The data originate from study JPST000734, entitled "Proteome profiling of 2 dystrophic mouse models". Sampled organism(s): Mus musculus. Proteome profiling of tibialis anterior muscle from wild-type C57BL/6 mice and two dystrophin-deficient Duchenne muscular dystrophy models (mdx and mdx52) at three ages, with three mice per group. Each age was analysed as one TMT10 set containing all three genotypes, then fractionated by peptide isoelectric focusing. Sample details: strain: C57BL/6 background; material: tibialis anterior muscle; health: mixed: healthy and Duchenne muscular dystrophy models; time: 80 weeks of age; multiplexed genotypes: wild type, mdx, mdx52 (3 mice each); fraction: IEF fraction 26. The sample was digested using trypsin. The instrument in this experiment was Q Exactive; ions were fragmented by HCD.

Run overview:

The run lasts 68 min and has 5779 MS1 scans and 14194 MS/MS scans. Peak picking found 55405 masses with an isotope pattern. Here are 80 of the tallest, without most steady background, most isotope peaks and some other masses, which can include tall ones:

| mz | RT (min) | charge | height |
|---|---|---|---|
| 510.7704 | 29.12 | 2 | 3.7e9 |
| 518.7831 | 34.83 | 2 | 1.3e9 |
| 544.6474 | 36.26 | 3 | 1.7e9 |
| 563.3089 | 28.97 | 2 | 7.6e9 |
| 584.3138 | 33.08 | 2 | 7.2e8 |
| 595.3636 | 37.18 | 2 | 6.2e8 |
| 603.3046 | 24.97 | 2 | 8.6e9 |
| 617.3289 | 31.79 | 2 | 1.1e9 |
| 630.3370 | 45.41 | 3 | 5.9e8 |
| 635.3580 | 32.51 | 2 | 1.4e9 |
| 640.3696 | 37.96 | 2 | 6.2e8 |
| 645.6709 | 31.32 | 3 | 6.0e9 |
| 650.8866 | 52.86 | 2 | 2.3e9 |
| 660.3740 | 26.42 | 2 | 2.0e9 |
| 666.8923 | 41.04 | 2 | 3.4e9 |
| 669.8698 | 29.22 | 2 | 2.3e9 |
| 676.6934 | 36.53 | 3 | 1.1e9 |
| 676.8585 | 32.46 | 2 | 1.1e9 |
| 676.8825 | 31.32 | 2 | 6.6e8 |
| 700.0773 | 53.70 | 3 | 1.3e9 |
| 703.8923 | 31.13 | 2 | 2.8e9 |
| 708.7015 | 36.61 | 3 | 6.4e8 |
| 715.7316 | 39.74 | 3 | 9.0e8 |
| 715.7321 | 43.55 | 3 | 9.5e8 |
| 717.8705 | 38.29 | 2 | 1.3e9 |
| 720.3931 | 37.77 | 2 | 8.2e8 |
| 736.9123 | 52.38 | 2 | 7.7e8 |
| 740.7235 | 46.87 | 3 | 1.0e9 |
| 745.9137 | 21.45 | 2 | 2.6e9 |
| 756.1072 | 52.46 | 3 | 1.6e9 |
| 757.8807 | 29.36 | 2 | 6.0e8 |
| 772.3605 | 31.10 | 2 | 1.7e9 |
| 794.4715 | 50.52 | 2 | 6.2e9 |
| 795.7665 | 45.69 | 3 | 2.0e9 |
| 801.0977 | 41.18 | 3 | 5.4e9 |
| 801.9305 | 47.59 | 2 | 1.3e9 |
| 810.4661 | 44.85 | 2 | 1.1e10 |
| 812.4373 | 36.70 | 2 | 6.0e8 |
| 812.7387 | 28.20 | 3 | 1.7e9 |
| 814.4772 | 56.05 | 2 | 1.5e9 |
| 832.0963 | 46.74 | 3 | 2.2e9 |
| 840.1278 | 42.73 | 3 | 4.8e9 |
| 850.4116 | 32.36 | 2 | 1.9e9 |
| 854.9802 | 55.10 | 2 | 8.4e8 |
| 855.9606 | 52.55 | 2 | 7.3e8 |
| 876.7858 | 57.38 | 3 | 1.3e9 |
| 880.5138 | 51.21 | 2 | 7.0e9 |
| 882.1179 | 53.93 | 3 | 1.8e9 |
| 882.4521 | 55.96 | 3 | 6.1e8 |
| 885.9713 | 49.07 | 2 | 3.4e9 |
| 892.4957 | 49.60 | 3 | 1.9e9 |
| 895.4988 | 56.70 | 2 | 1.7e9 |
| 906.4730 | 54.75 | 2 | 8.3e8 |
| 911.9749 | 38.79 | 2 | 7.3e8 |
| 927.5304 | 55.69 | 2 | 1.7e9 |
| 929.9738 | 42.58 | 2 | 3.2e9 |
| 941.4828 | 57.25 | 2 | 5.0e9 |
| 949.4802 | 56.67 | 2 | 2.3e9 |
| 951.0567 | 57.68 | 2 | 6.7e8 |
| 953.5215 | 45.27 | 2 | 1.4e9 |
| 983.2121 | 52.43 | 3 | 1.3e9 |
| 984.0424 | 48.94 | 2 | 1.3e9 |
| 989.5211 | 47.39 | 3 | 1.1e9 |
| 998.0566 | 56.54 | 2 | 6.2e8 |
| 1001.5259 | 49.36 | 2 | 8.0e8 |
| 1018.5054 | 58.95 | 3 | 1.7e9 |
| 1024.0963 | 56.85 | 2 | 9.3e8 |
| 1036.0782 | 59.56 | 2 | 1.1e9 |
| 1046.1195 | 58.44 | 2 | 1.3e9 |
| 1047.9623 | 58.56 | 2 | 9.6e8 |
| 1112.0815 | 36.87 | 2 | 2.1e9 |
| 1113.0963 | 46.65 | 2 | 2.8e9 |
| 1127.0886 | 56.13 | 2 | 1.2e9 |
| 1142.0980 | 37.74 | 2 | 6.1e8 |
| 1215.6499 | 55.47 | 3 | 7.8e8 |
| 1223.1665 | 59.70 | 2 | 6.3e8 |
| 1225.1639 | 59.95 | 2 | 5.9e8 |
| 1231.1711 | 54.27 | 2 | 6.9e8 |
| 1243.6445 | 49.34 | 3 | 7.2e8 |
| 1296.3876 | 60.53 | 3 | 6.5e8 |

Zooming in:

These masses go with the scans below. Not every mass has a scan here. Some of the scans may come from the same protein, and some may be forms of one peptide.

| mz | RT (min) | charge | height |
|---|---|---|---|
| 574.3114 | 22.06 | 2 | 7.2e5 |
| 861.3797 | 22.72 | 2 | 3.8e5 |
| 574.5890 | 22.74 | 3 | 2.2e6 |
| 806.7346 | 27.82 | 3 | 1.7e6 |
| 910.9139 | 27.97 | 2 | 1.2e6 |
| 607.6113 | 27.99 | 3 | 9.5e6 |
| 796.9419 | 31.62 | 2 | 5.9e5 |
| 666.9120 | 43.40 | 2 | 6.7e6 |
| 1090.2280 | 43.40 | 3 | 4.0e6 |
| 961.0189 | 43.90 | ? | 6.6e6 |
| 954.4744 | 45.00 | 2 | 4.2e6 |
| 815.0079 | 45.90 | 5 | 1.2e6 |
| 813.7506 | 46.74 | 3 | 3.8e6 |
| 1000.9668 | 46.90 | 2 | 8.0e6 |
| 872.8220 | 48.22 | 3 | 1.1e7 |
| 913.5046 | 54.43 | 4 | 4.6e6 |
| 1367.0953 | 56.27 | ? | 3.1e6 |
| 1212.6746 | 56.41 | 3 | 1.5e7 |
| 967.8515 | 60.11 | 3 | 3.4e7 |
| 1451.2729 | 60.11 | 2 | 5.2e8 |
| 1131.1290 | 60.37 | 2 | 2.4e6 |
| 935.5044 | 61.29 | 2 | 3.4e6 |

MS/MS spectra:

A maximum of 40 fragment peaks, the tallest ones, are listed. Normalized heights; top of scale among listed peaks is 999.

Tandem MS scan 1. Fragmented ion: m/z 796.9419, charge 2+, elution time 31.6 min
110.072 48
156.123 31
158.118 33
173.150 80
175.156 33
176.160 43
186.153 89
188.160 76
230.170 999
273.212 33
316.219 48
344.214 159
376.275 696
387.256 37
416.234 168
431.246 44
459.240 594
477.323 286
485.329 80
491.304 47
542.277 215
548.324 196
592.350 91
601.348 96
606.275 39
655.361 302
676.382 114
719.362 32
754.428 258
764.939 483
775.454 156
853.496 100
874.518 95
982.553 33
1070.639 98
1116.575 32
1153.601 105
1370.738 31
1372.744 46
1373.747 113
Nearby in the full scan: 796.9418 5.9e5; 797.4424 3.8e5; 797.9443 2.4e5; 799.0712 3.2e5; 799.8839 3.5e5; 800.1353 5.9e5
Top candidate: [TMT6plex]-NN[Deamidated]M[Oxidation]IVVQGDK[TMT6plex]
ID confidence: 99%
Protein: Titin (Ttn, A2ASS6)
Fragment assignments:
230.17  tag ion
316.22  a1
344.21  b1
376.28  y1
431.25  a2
459.24  b2
491.30  y2
542.28  b3-CH4SO
548.32  y3
606.28  b3
655.36  b4-CH4SO
676.38  y4
719.36  b4
754.43  b5-CH4SO
764.94  prec-CH4SO^2
775.45  y5
853.50  b6-CH4SO
874.52  y6
1070.64  y8-CH4SO
1153.60  b9-CH4SO

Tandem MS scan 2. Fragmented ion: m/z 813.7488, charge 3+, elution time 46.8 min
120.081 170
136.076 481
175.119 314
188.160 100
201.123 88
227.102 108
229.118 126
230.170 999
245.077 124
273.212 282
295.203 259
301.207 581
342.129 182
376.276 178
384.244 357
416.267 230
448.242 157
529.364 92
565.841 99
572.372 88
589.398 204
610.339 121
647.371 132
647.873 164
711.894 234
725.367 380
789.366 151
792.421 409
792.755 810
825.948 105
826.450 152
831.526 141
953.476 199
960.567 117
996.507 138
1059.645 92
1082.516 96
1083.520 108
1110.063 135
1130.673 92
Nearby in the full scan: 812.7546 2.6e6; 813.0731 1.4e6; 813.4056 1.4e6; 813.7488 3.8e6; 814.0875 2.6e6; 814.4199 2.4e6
Top candidate: [TMT6plex]-AM[Oxidation]PEDIDEYAVEIEGK[TMT6plex]R
ID confidence: 90%
Protein: Titin (Ttn, A2ASS6)
Fragment assignments:
136.08  imm. Y
175.12  y1
201.12  DI-CO internal
227.10  PE internal
229.12  DI internal
230.17  tag ion
245.08  ED internal
273.21  a1
295.20  y3^2
301.21  b1
342.13  PED internal
384.24  b2-CH4SO
416.27  y5^2
448.24  b2
565.84  y8^2
572.37  y3-NH3
589.40  y3
610.34  b4-CH4SO
647.37  y9^2
647.87  y9^2 isotope
711.89  y10^2
725.37  b5-CH4SO
789.37  b5
792.42  prec-CH4SO^3
792.76  prec-CH4SO^3 isotope
825.95  y12^2
826.45  y12^2 isotope
831.53  y5
953.48  b7-CH4SO
960.57  y6
996.51  y15^2
1059.65  y7
1082.52  b8-CH4SO
1083.52  b8-CH4SO isotope
1130.67  y8

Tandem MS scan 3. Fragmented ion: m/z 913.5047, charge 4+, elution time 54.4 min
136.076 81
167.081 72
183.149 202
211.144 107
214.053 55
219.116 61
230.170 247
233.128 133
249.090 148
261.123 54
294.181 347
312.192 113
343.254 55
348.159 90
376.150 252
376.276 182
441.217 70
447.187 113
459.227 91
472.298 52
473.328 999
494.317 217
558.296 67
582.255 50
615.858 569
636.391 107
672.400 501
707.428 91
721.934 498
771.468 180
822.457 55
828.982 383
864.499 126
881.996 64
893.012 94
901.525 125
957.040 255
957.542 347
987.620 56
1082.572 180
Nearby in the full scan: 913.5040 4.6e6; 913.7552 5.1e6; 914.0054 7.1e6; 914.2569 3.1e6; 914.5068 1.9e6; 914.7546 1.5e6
Top candidate: [TMT6plex]-IK[TMT6plex]TADQDLVVDAGQPLTM[Oxidation]VVPYDAYPK[TMT6plex]
ID confidence: 99%
Protein: Titin (Ttn, A2ASS6)
Fragment assignments:
136.08  imm. Y
183.15  PL-CO internal
211.14  PL internal
230.17  tag ion
233.13  PY-CO internal
249.09  TM[Oxidation] internal
261.12  PY internal
294.18  PLT-H2O internal
312.19  PLT internal
343.25  b1
348.16  TM[Oxidation]V internal
376.15  PYD internal
376.28  y1
447.19  PYDA internal
459.23  PLTM[Oxidation] internal
473.33  y2
494.32  b5^2
558.30  PLTM[Oxidation]V internal
615.86  b7^2
636.39  y3
672.40  b8^2
707.43  y4
721.93  b9^2
771.47  b10^2
822.46  y5
828.98  b11^2
864.50  b12^2
893.01  b13^2
957.04  b14^2
957.54  b14^2 isotope
987.62  b5
1082.57  y7

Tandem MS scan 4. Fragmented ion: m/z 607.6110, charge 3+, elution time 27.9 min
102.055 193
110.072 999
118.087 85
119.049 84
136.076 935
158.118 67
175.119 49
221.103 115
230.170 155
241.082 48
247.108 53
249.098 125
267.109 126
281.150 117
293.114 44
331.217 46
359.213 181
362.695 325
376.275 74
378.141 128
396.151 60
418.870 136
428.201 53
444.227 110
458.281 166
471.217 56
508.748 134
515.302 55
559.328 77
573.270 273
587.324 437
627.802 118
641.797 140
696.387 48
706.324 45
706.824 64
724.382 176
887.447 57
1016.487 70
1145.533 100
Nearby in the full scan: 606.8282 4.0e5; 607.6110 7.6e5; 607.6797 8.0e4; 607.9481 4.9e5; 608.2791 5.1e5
Top candidate: [TMT6plex]-EVEHYEEHEEYV
ID confidence: 99%
Protein: Titin (Ttn, A2ASS6)
Fragment assignments:
102.06  imm. E
110.07  imm. H
118.09  y1
136.08  imm. Y
230.17  tag ion
249.10  EH-H2O internal
267.11  EH internal
281.15  y2
293.11  YE internal
331.22  a1
359.21  b1
362.70  b4^2
378.14  EEH-H2O internal
396.15  EEH internal
444.23  b5^2
458.28  b2
508.75  b6^2
559.33  a3
573.27  b7^2
587.32  b3
641.80  b8^2
696.39  a4
706.32  b9^2
706.82  b9^2 isotope
724.38  b4
887.45  b5
1016.49  b6
1145.53  b7

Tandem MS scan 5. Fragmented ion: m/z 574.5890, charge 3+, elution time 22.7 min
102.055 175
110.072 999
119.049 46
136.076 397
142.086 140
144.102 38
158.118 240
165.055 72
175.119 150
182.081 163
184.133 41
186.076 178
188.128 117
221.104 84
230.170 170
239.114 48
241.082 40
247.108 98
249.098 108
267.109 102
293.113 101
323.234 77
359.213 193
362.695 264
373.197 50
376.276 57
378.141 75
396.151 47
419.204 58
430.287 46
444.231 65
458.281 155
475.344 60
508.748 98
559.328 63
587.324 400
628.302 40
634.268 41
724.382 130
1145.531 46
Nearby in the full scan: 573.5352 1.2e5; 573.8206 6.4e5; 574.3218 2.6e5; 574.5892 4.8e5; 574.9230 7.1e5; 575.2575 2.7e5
Relative to scan 4, the neutral mass is about 99.07 Da lighter. Recurring here: that scan's b1, b2, b3, b4, b4^2, b5^2, b6^2 and b7. Shifted by that mass: that scan's y2 to 182.08 (y1 here).
Top candidate: [TMT6plex]-EVEHYEEHEEY
ID confidence: 99%
Protein: Titin (Ttn, A2ASS6)
Fragment assignments:
102.06  imm. E
110.07  imm. H
136.08  imm. Y
182.08  y1
230.17  tag ion
239.11  EH-CO internal
249.10  EH-H2O internal
267.11  EH internal
293.11  y2-H2O
359.21  b1
362.70  b4^2
378.14  EEH-H2O internal
396.15  EEH internal
430.29  a2
444.23  b5^2
458.28  b2
508.75  b6^2
559.33  a3
587.32  b3
724.38  b4
1145.53  b7

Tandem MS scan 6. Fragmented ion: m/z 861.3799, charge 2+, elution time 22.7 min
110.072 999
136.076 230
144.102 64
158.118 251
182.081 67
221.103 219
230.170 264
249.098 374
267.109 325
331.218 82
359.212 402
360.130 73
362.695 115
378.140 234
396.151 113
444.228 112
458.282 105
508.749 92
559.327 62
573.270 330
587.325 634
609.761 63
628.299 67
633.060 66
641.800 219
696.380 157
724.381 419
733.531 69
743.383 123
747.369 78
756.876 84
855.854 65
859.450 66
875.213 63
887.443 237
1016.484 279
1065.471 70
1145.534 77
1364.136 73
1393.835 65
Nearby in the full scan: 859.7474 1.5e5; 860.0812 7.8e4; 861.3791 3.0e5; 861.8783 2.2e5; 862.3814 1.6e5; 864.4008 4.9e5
Same neutral mass as scan 5, at another charge and at about the same time. Recurring here: scan 5's b1, b2, b3, b4, b5^2, b6^2, b7 and y1.
Top candidate: [TMT6plex]-EVEHYEEHEEY
ID confidence: 99%
Protein: Titin (Ttn, A2ASS6)
Fragment assignments:
110.07  imm. H
136.08  imm. Y
182.08  y1
230.17  tag ion
249.10  EH-H2O internal
267.11  EH internal
331.22  a1
359.21  b1
378.14  EEH-H2O internal
396.15  EEH internal
444.23  b5^2
458.28  b2
508.75  b6^2
559.33  a3
573.27  b7^2
587.33  b3
641.80  b8^2
724.38  b4
859.45  a5
887.44  b5
1016.48  b6
1145.53  b7

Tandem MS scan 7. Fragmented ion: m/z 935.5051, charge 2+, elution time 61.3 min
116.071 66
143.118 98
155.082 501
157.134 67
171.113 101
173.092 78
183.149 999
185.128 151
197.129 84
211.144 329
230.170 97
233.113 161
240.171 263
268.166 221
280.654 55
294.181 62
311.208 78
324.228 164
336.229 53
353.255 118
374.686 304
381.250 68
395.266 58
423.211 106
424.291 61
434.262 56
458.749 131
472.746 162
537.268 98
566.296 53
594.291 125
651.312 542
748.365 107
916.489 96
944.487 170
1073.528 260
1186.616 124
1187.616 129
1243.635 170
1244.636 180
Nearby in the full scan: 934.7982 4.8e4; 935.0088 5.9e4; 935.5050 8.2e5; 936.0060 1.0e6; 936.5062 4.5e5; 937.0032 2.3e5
Top candidate: [TMT6plex]-FGC[Carbamidomethyl]GPPVEIGPILAVD
ID confidence: 99%
Protein: Titin (Ttn, A2ASS6)
Fragment assignments:
230.17  tag ion
233.11  y2
268.17  IGP internal
294.18  PPV internal
324.23  PIL internal
381.25  IGPI internal
395.27  PILA internal
434.26  b2
566.30  a3
594.29  b3
651.31  b4
748.37  b5
916.49  a7
944.49  b7
1073.53  b8
1186.62  b9
1187.62  b9 isotope
1243.64  b10
1244.64  b10 isotope

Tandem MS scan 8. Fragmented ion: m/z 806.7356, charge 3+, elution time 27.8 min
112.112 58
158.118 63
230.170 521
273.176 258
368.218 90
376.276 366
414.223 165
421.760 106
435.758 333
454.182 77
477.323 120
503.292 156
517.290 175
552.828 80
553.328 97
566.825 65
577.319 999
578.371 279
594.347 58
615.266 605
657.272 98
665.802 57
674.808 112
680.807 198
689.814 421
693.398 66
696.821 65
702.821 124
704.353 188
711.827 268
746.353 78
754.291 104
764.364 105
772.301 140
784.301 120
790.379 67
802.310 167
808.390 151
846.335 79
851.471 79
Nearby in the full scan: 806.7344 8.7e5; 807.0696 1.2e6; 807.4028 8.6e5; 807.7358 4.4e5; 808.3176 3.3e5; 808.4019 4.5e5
Top candidate: [TMT6plex]-D[Dehydrated]K[TMT6plex]GEYVC[Carbamidomethyl]DC[Carbamidomethyl]GTDTTK[TMT6plex]
ID confidence: 75%
Other contenders: [TMT6plex]-DK[TMT6plex]GE[Dehydrated]YVC[Carbamidomethyl]DC[Carbamidomethyl]GTDTTK[TMT6plex], probability 15%
Positional isomers that this scan does not fully resolve.
Protein: Titin (Ttn, A2ASS6)
Fragment assignments (top candidate):
230.17  tag ion
376.28  y1
435.76  b4^2
477.32  y2
517.29  b5^2
566.83  b6^2
578.37  y3
693.40  y4
704.35  b8^2
851.47  y6

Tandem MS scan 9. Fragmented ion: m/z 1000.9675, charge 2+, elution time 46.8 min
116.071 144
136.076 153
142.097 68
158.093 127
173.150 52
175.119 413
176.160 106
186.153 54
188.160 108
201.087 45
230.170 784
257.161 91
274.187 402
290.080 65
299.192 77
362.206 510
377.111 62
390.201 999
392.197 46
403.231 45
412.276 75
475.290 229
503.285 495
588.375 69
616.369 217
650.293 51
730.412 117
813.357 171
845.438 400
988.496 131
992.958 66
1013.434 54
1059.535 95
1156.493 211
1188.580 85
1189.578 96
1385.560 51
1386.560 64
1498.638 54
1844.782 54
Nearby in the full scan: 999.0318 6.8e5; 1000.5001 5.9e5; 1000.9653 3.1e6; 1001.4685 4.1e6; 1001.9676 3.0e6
Top candidate: [TMT6plex]-C[Carbamidomethyl]LLNDE[Methyl]AEYSC[Carbamidomethyl]EVR
ID confidence: 90%
Protein: Titin (Ttn, A2ASS6)
Fragment assignments:
136.08  imm. Y
158.09  y1-NH3
175.12  y1
201.09  AE internal
230.17  tag ion
257.16  y2-NH3
274.19  y2
290.08  C[Carbamidomethyl]E internal
362.21  a1
377.11  SC[Carbamidomethyl]E internal
390.20  b1
403.23  y3
475.29  a2
503.29  b2
588.38  a3
616.37  b3
650.29  y5
730.41  b4
813.36  y6
845.44  b5
988.50  b6
1013.43  y8
1059.54  b7
1156.49  y9
1188.58  b8
1189.58  b8 isotope
1385.56  y11
1386.56  y11 isotope
1498.64  y12

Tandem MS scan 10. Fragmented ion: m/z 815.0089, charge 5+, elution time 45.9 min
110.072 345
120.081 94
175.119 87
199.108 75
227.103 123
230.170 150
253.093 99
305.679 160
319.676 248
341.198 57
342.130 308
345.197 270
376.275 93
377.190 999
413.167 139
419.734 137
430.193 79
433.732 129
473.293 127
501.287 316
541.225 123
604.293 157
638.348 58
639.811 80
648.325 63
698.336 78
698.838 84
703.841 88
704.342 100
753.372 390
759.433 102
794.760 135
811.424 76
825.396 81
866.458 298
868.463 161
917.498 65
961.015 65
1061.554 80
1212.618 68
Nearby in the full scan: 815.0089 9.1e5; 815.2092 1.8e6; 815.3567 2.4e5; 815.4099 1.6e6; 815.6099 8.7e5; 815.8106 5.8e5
Top candidate: [TMT6plex]-DGVHDIPEDAQLETAENSSVIIIPEC[Carbamidomethyl]TRAHSGK[TMT6plex] and an aluminium ion in place of three protons (+23.958 Da), position not fixed by the fragments
ID confidence: 40%
Other contenders: anything else, probability 60%
Protein: Titin (Ttn, A2ASS6), if the peptide is right
Fragment assignments:
110.07  imm. H
199.11  PE-CO internal
227.10  PE internal
230.17  tag ion
253.09  HD internal
319.68  b4^2
342.13  PED internal
345.20  b1
376.28  y1
377.19  b5^2
413.17  PEDA internal
433.73  b6^2
473.29  a3
501.29  b3
541.23  PEDAQ internal
604.29  b9^2
638.35  b4
639.81  b10^2
698.34  y10^2
698.84  y10^2 isotope
703.84  b11^2
704.34  b11^2 isotope
753.37  b5
811.42  y12^2
866.46  b6
917.50  y14^2
961.02  y15^2
1061.55  y17^2

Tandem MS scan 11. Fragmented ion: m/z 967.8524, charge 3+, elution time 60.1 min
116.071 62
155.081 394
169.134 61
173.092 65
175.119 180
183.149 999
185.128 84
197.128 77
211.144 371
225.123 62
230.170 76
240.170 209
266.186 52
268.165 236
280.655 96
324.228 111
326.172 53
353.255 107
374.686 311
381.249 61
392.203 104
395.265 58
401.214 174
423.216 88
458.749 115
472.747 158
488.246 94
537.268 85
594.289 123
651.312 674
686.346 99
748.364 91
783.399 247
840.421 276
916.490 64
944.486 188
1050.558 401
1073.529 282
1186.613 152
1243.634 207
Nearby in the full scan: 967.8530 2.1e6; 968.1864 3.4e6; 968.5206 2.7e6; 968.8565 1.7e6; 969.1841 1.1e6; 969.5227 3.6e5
Compared with scan 7, the neutral mass is about 1031.54 Da heavier. Shared peaks include scan 7's b3, b4, b5, b7, b8, b9 and b10.
Top candidate: [TMT6plex]-FGC[Carbamidomethyl]GPPVEIGPILAVDPLGPPTSPER
ID confidence: 99%
Protein: Titin (Ttn, A2ASS6)
Fragment assignments:
155.08  GP internal
169.13  PV-CO internal
175.12  y1
183.15  PI-CO internal
185.13  LA internal
197.13  PV internal
211.14  PI internal
230.17  tag ion
268.17  IGP internal
324.23  PIL internal
326.17  PVE internal
381.25  IGPI internal
392.20  y7^2
395.27  PILA internal
401.21  y3
488.25  y4
594.29  b3
651.31  b4
686.35  y6
748.36  b5
783.40  y7
840.42  y8
916.49  a7
944.49  b7
1050.56  y10
1073.53  b8
1186.61  b9
1243.63  b10

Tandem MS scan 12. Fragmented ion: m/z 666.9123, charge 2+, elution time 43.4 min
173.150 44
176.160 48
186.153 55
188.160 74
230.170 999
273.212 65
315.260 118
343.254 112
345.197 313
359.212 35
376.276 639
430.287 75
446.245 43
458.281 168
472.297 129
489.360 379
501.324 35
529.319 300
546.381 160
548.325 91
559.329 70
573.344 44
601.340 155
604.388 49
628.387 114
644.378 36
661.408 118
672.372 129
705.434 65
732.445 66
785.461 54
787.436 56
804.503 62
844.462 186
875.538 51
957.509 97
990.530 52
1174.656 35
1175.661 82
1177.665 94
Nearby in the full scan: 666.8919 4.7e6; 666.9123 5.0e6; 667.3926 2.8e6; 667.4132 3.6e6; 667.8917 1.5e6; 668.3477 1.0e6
Top candidate: [TMT6plex]-N[Deamidated]LAVTDIK[TMT6plex]
ID confidence: 99%
Protein: Titin (Ttn, A2ASS6)
Fragment assignments:
230.17  tag ion
345.20  b1
376.28  y1
430.29  a2
458.28  b2
489.36  y2
501.32  a3
529.32  b3
604.39  y3
628.39  b4
705.43  y4
804.50  y5
844.46  b6
875.54  y6

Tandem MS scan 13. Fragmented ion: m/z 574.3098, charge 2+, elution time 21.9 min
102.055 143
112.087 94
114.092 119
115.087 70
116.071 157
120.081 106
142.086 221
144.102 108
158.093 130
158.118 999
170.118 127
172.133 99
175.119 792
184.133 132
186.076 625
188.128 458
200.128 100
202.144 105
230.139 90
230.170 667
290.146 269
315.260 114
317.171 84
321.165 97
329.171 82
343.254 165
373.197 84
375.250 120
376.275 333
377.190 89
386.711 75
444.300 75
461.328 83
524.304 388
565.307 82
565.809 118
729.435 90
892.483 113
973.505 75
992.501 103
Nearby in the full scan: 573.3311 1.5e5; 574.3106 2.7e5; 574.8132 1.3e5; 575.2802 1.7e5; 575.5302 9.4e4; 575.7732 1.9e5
Top candidate: [TMT6plex]-ITK[Succinyl]GEDR
ID confidence: 85%
Other contenders: anything else, probability 15%
Protein: Titin (Ttn, A2ASS6)
Fragment assignments:
102.06  imm. E
112.09  imm. R-NH3
158.09  y1-NH3
175.12  y1
230.17  tag ion
290.15  y2
315.26  a1
343.25  b1
444.30  b2
565.31  prec-H2O^2
729.44  b4
973.51  b6

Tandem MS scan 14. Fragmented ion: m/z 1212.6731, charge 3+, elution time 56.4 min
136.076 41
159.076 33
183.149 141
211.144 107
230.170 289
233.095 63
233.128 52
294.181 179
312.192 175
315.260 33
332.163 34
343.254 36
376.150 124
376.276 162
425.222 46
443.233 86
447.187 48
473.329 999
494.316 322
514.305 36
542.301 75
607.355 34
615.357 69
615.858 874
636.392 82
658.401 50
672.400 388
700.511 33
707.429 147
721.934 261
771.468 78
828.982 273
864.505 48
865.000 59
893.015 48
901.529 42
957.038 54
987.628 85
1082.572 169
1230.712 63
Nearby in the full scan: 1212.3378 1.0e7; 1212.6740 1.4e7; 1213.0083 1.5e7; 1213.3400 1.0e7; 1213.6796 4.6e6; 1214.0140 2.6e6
Top candidate: [TMT6plex]-IK[TMT6plex]TADQDLVVDAGQPLTMVVPYDAYPK[TMT6plex] isolated at M+1
ID confidence: 99%
Protein: Titin (Ttn, A2ASS6)
Fragment assignments:
136.08  imm. Y
183.15  PL-CO internal
211.14  PL internal
230.17  tag ion
233.10  TM internal
294.18  PLT-H2O internal
312.19  PLT internal
315.26  a1
332.16  TMV internal
343.25  b1
376.15  PYD internal
376.28  y1
443.23  PLTM internal
447.19  PYDA internal
473.33  y2
494.32  b5^2
542.30  PLTMV internal
615.86  b7^2
636.39  y3
672.40  b8^2
700.51  b2
707.43  y4
721.93  b9^2
771.47  b10^2
828.98  b11^2
864.51  b12^2
865.00  b12^2 isotope
893.02  b13^2
957.04  b14^2
987.63  b5
1082.57  y7
1230.71  b7

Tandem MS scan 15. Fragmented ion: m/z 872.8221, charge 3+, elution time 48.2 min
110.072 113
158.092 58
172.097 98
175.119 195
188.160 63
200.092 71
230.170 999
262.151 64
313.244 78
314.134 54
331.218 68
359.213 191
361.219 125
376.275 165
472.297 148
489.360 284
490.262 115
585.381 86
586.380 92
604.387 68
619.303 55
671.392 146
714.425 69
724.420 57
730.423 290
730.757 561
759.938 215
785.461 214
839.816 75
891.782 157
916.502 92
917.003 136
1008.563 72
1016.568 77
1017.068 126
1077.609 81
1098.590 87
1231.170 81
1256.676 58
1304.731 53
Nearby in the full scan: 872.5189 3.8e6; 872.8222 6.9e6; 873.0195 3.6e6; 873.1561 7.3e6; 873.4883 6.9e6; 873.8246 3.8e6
Top candidate: [TMT6plex]-VIDK[Succinyl]PTDTLNITK[TMT6plex]EEVSR
ID confidence: 90%
Protein: Titin (Ttn, A2ASS6)
Fragment assignments:
158.09  y1-NH3
175.12  y1
230.17  tag ion
262.15  y2
314.13  PTD internal
361.22  y3
490.26  y4
619.30  y5
759.94  y11^2
785.46  b4
916.50  y14^2
917.00  y14^2 isotope
1077.61  y7
1098.59  b7
1304.73  y9

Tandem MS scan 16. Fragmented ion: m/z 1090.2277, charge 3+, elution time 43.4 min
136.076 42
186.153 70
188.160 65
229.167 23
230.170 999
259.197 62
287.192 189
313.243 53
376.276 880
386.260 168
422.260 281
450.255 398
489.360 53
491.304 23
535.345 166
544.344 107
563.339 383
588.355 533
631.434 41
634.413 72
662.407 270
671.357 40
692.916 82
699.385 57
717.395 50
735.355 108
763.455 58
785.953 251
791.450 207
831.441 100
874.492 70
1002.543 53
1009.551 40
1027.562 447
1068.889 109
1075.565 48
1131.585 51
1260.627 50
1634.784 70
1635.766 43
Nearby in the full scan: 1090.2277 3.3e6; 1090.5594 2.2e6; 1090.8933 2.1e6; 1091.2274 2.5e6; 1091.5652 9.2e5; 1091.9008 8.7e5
Top candidate: [TMT6plex]-GYIVEM[Oxidation]QEEGTTDWK[TMT6plex]PVNEPDK[TMT6plex]
ID confidence: 99%
Protein: Titin (Ttn, A2ASS6)
Fragment assignments:
136.08  imm. Y
230.17  tag ion
259.20  a1
287.19  b1
376.28  y1
422.26  a2
450.26  b2
491.30  y2
535.35  a3
544.34  WK[TMT6plex] internal
563.34  b3
588.36  y3
634.41  a4
662.41  b4
692.92  y8^2
699.39  y4-H2O
717.40  y4
763.46  a5
785.95  y9^2
791.45  b5
831.44  y5
874.49  b6-CH4SO
1002.54  b7-CH4SO
1009.55  y7-H2O
1027.56  y7
1068.89  prec-CH4SO^3
1131.59  b8-CH4SO
1260.63  b9-CH4SO
1634.78  b13-CH4SO

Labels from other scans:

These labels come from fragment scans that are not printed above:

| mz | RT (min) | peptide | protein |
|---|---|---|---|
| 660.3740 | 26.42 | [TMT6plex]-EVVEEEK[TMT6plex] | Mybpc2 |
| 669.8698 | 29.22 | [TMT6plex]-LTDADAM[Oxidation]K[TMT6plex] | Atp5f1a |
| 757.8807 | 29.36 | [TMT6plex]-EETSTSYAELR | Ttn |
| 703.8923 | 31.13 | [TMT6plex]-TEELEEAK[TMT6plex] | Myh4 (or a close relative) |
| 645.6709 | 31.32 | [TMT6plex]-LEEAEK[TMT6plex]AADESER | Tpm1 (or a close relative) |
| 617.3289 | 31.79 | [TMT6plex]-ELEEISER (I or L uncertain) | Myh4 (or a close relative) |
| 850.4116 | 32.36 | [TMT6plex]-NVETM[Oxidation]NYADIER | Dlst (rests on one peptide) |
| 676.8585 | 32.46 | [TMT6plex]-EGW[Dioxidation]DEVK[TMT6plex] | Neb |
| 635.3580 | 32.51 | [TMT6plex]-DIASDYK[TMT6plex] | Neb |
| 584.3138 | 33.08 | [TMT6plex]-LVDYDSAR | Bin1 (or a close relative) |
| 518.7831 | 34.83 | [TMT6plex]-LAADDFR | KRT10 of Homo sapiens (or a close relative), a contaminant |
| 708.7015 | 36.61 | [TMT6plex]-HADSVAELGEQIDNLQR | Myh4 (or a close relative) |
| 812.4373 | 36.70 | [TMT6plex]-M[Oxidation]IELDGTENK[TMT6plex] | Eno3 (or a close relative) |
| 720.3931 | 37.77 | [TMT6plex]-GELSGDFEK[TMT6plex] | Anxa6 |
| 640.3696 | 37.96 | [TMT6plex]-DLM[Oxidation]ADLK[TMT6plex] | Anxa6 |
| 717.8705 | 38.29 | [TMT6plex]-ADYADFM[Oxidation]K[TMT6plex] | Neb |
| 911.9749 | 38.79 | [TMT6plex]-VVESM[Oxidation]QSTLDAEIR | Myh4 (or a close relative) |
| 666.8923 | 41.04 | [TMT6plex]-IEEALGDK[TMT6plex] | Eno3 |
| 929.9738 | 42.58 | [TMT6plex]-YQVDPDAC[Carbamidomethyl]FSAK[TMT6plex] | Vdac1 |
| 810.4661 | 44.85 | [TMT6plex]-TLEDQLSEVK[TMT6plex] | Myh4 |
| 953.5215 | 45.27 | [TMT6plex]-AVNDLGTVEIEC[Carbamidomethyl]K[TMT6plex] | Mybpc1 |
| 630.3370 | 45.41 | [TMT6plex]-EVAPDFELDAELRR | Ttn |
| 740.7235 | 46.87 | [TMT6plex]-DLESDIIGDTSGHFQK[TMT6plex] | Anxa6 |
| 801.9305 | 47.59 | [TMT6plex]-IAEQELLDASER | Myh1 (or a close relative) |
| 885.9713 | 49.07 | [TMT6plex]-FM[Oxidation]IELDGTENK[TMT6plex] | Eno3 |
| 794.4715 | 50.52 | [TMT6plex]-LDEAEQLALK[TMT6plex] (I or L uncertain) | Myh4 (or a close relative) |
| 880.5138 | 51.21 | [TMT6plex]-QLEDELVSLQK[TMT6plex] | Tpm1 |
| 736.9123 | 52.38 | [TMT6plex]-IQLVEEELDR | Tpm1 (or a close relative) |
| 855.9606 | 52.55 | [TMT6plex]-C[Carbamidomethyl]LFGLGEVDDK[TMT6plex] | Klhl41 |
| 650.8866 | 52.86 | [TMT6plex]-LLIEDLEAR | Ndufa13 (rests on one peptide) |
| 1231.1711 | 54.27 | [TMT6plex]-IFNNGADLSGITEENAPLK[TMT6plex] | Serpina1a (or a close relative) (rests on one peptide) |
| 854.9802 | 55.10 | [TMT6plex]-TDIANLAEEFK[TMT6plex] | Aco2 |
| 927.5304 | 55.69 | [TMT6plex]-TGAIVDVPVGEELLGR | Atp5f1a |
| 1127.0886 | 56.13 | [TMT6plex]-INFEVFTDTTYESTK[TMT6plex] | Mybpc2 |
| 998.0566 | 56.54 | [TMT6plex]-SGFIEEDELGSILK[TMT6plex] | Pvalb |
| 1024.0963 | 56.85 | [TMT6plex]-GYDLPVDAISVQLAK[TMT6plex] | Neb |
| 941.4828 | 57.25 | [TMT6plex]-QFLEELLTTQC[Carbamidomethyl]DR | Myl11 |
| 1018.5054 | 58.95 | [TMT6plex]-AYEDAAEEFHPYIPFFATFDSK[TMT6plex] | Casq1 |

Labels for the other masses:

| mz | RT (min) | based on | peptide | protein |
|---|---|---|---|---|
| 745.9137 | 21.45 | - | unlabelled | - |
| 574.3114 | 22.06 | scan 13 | [TMT6plex]-ITK[Succinyl]GEDR | Ttn |
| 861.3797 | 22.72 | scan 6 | [TMT6plex]-EVEHYEEHEEY | Ttn |
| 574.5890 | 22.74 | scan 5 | [TMT6plex]-EVEHYEEHEEY | Ttn |
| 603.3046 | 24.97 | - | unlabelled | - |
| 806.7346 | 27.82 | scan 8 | [TMT6plex]-D[Dehydrated]K[TMT6plex]GEYVC[Carbamidomethyl]DC[Carbamidomethyl]GTDTTK[TMT6plex] (site uncertain) | Ttn |
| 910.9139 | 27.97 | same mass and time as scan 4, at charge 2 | [TMT6plex]-EVEHYEEHEEYV | Ttn |
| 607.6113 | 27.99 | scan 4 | [TMT6plex]-EVEHYEEHEEYV | Ttn |
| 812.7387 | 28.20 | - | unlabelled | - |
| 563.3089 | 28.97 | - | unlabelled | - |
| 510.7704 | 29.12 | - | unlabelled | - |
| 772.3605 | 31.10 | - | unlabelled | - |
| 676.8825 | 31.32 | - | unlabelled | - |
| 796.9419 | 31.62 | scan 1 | [TMT6plex]-NN[Deamidated]M[Oxidation]IVVQGDK[TMT6plex] | Ttn |
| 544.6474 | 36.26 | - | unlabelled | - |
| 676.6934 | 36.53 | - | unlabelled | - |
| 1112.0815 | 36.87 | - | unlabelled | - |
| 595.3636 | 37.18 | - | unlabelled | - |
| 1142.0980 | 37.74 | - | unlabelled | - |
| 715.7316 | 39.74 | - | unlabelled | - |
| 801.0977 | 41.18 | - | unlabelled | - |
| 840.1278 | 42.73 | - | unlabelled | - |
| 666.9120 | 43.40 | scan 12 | [TMT6plex]-N[Deamidated]LAVTDIK[TMT6plex] | Ttn |
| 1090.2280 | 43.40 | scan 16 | [TMT6plex]-GYIVEM[Oxidation]QEEGTTDWK[TMT6plex]PVNEPDK[TMT6plex] | Ttn |
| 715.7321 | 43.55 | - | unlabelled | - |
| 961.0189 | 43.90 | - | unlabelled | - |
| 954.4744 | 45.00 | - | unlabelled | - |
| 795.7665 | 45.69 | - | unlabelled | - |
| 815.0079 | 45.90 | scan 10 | [TMT6plex]-DGVHDIPEDAQLETAENSSVIIIPEC[Carbamidomethyl]TRAHSGK[TMT6plex], carrying an aluminium ion in place of three protons (+23.958 Da) at an undetermined site (only a guess) | Ttn, if the peptide is right |
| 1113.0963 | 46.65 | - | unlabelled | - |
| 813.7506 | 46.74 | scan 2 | [TMT6plex]-AM[Oxidation]PEDIDEYAVEIEGK[TMT6plex]R | Ttn |
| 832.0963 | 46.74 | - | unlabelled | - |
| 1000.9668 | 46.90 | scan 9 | [TMT6plex]-C[Carbamidomethyl]LLNDE[Methyl]AEYSC[Carbamidomethyl]EVR | Ttn |
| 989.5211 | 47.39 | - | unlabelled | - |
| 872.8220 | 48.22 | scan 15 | [TMT6plex]-VIDK[Succinyl]PTDTLNITK[TMT6plex]EEVSR | Ttn |
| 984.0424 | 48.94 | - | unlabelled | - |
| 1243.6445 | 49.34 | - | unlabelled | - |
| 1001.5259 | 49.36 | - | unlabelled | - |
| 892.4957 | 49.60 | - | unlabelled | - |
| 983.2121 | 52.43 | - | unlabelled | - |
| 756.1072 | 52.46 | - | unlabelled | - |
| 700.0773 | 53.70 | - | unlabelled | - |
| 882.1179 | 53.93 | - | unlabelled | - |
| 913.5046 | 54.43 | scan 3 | [TMT6plex]-IK[TMT6plex]TADQDLVVDAGQPLTM[Oxidation]VVPYDAYPK[TMT6plex] | Ttn |
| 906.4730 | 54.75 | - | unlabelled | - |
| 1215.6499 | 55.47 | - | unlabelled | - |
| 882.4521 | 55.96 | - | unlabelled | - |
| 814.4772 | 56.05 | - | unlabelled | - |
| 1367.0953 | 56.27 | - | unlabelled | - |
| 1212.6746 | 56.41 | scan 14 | [TMT6plex]-IK[TMT6plex]TADQDLVVDAGQPLTMVVPYDAYPK[TMT6plex] isolated at M+1 | Ttn |
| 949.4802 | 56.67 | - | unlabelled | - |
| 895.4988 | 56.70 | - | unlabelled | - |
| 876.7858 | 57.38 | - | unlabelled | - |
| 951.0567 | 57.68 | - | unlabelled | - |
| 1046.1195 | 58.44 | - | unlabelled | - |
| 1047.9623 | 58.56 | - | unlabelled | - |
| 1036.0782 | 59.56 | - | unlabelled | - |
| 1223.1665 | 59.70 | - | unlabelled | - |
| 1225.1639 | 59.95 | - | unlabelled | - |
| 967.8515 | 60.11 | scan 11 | [TMT6plex]-FGC[Carbamidomethyl]GPPVEIGPILAVDPLGPPTSPER | Ttn |
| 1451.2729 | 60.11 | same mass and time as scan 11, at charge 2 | [TMT6plex]-FGC[Carbamidomethyl]GPPVEIGPILAVDPLGPPTSPER | Ttn |
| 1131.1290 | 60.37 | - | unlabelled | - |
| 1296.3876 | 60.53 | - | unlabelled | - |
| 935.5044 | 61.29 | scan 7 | [TMT6plex]-FGC[Carbamidomethyl]GPPVEIGPILAVD | Ttn |

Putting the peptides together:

- Scans 1, 2, 3, 4, 5, 6, 7, 8, 9, 11, 12, 13, 14, 15 and 16: 13 peptides of Titin (Ttn, A2ASS6). These scans cover residues 10649-10660, 13158-13174, 13516-13530, 14224-14237, 14736-14745, 14791-14817, 16408-16414, 17064-17089, 17227-17244, 17292-17299 and 17527-17548 of its 35213 residues. Scan 10 may belong here too.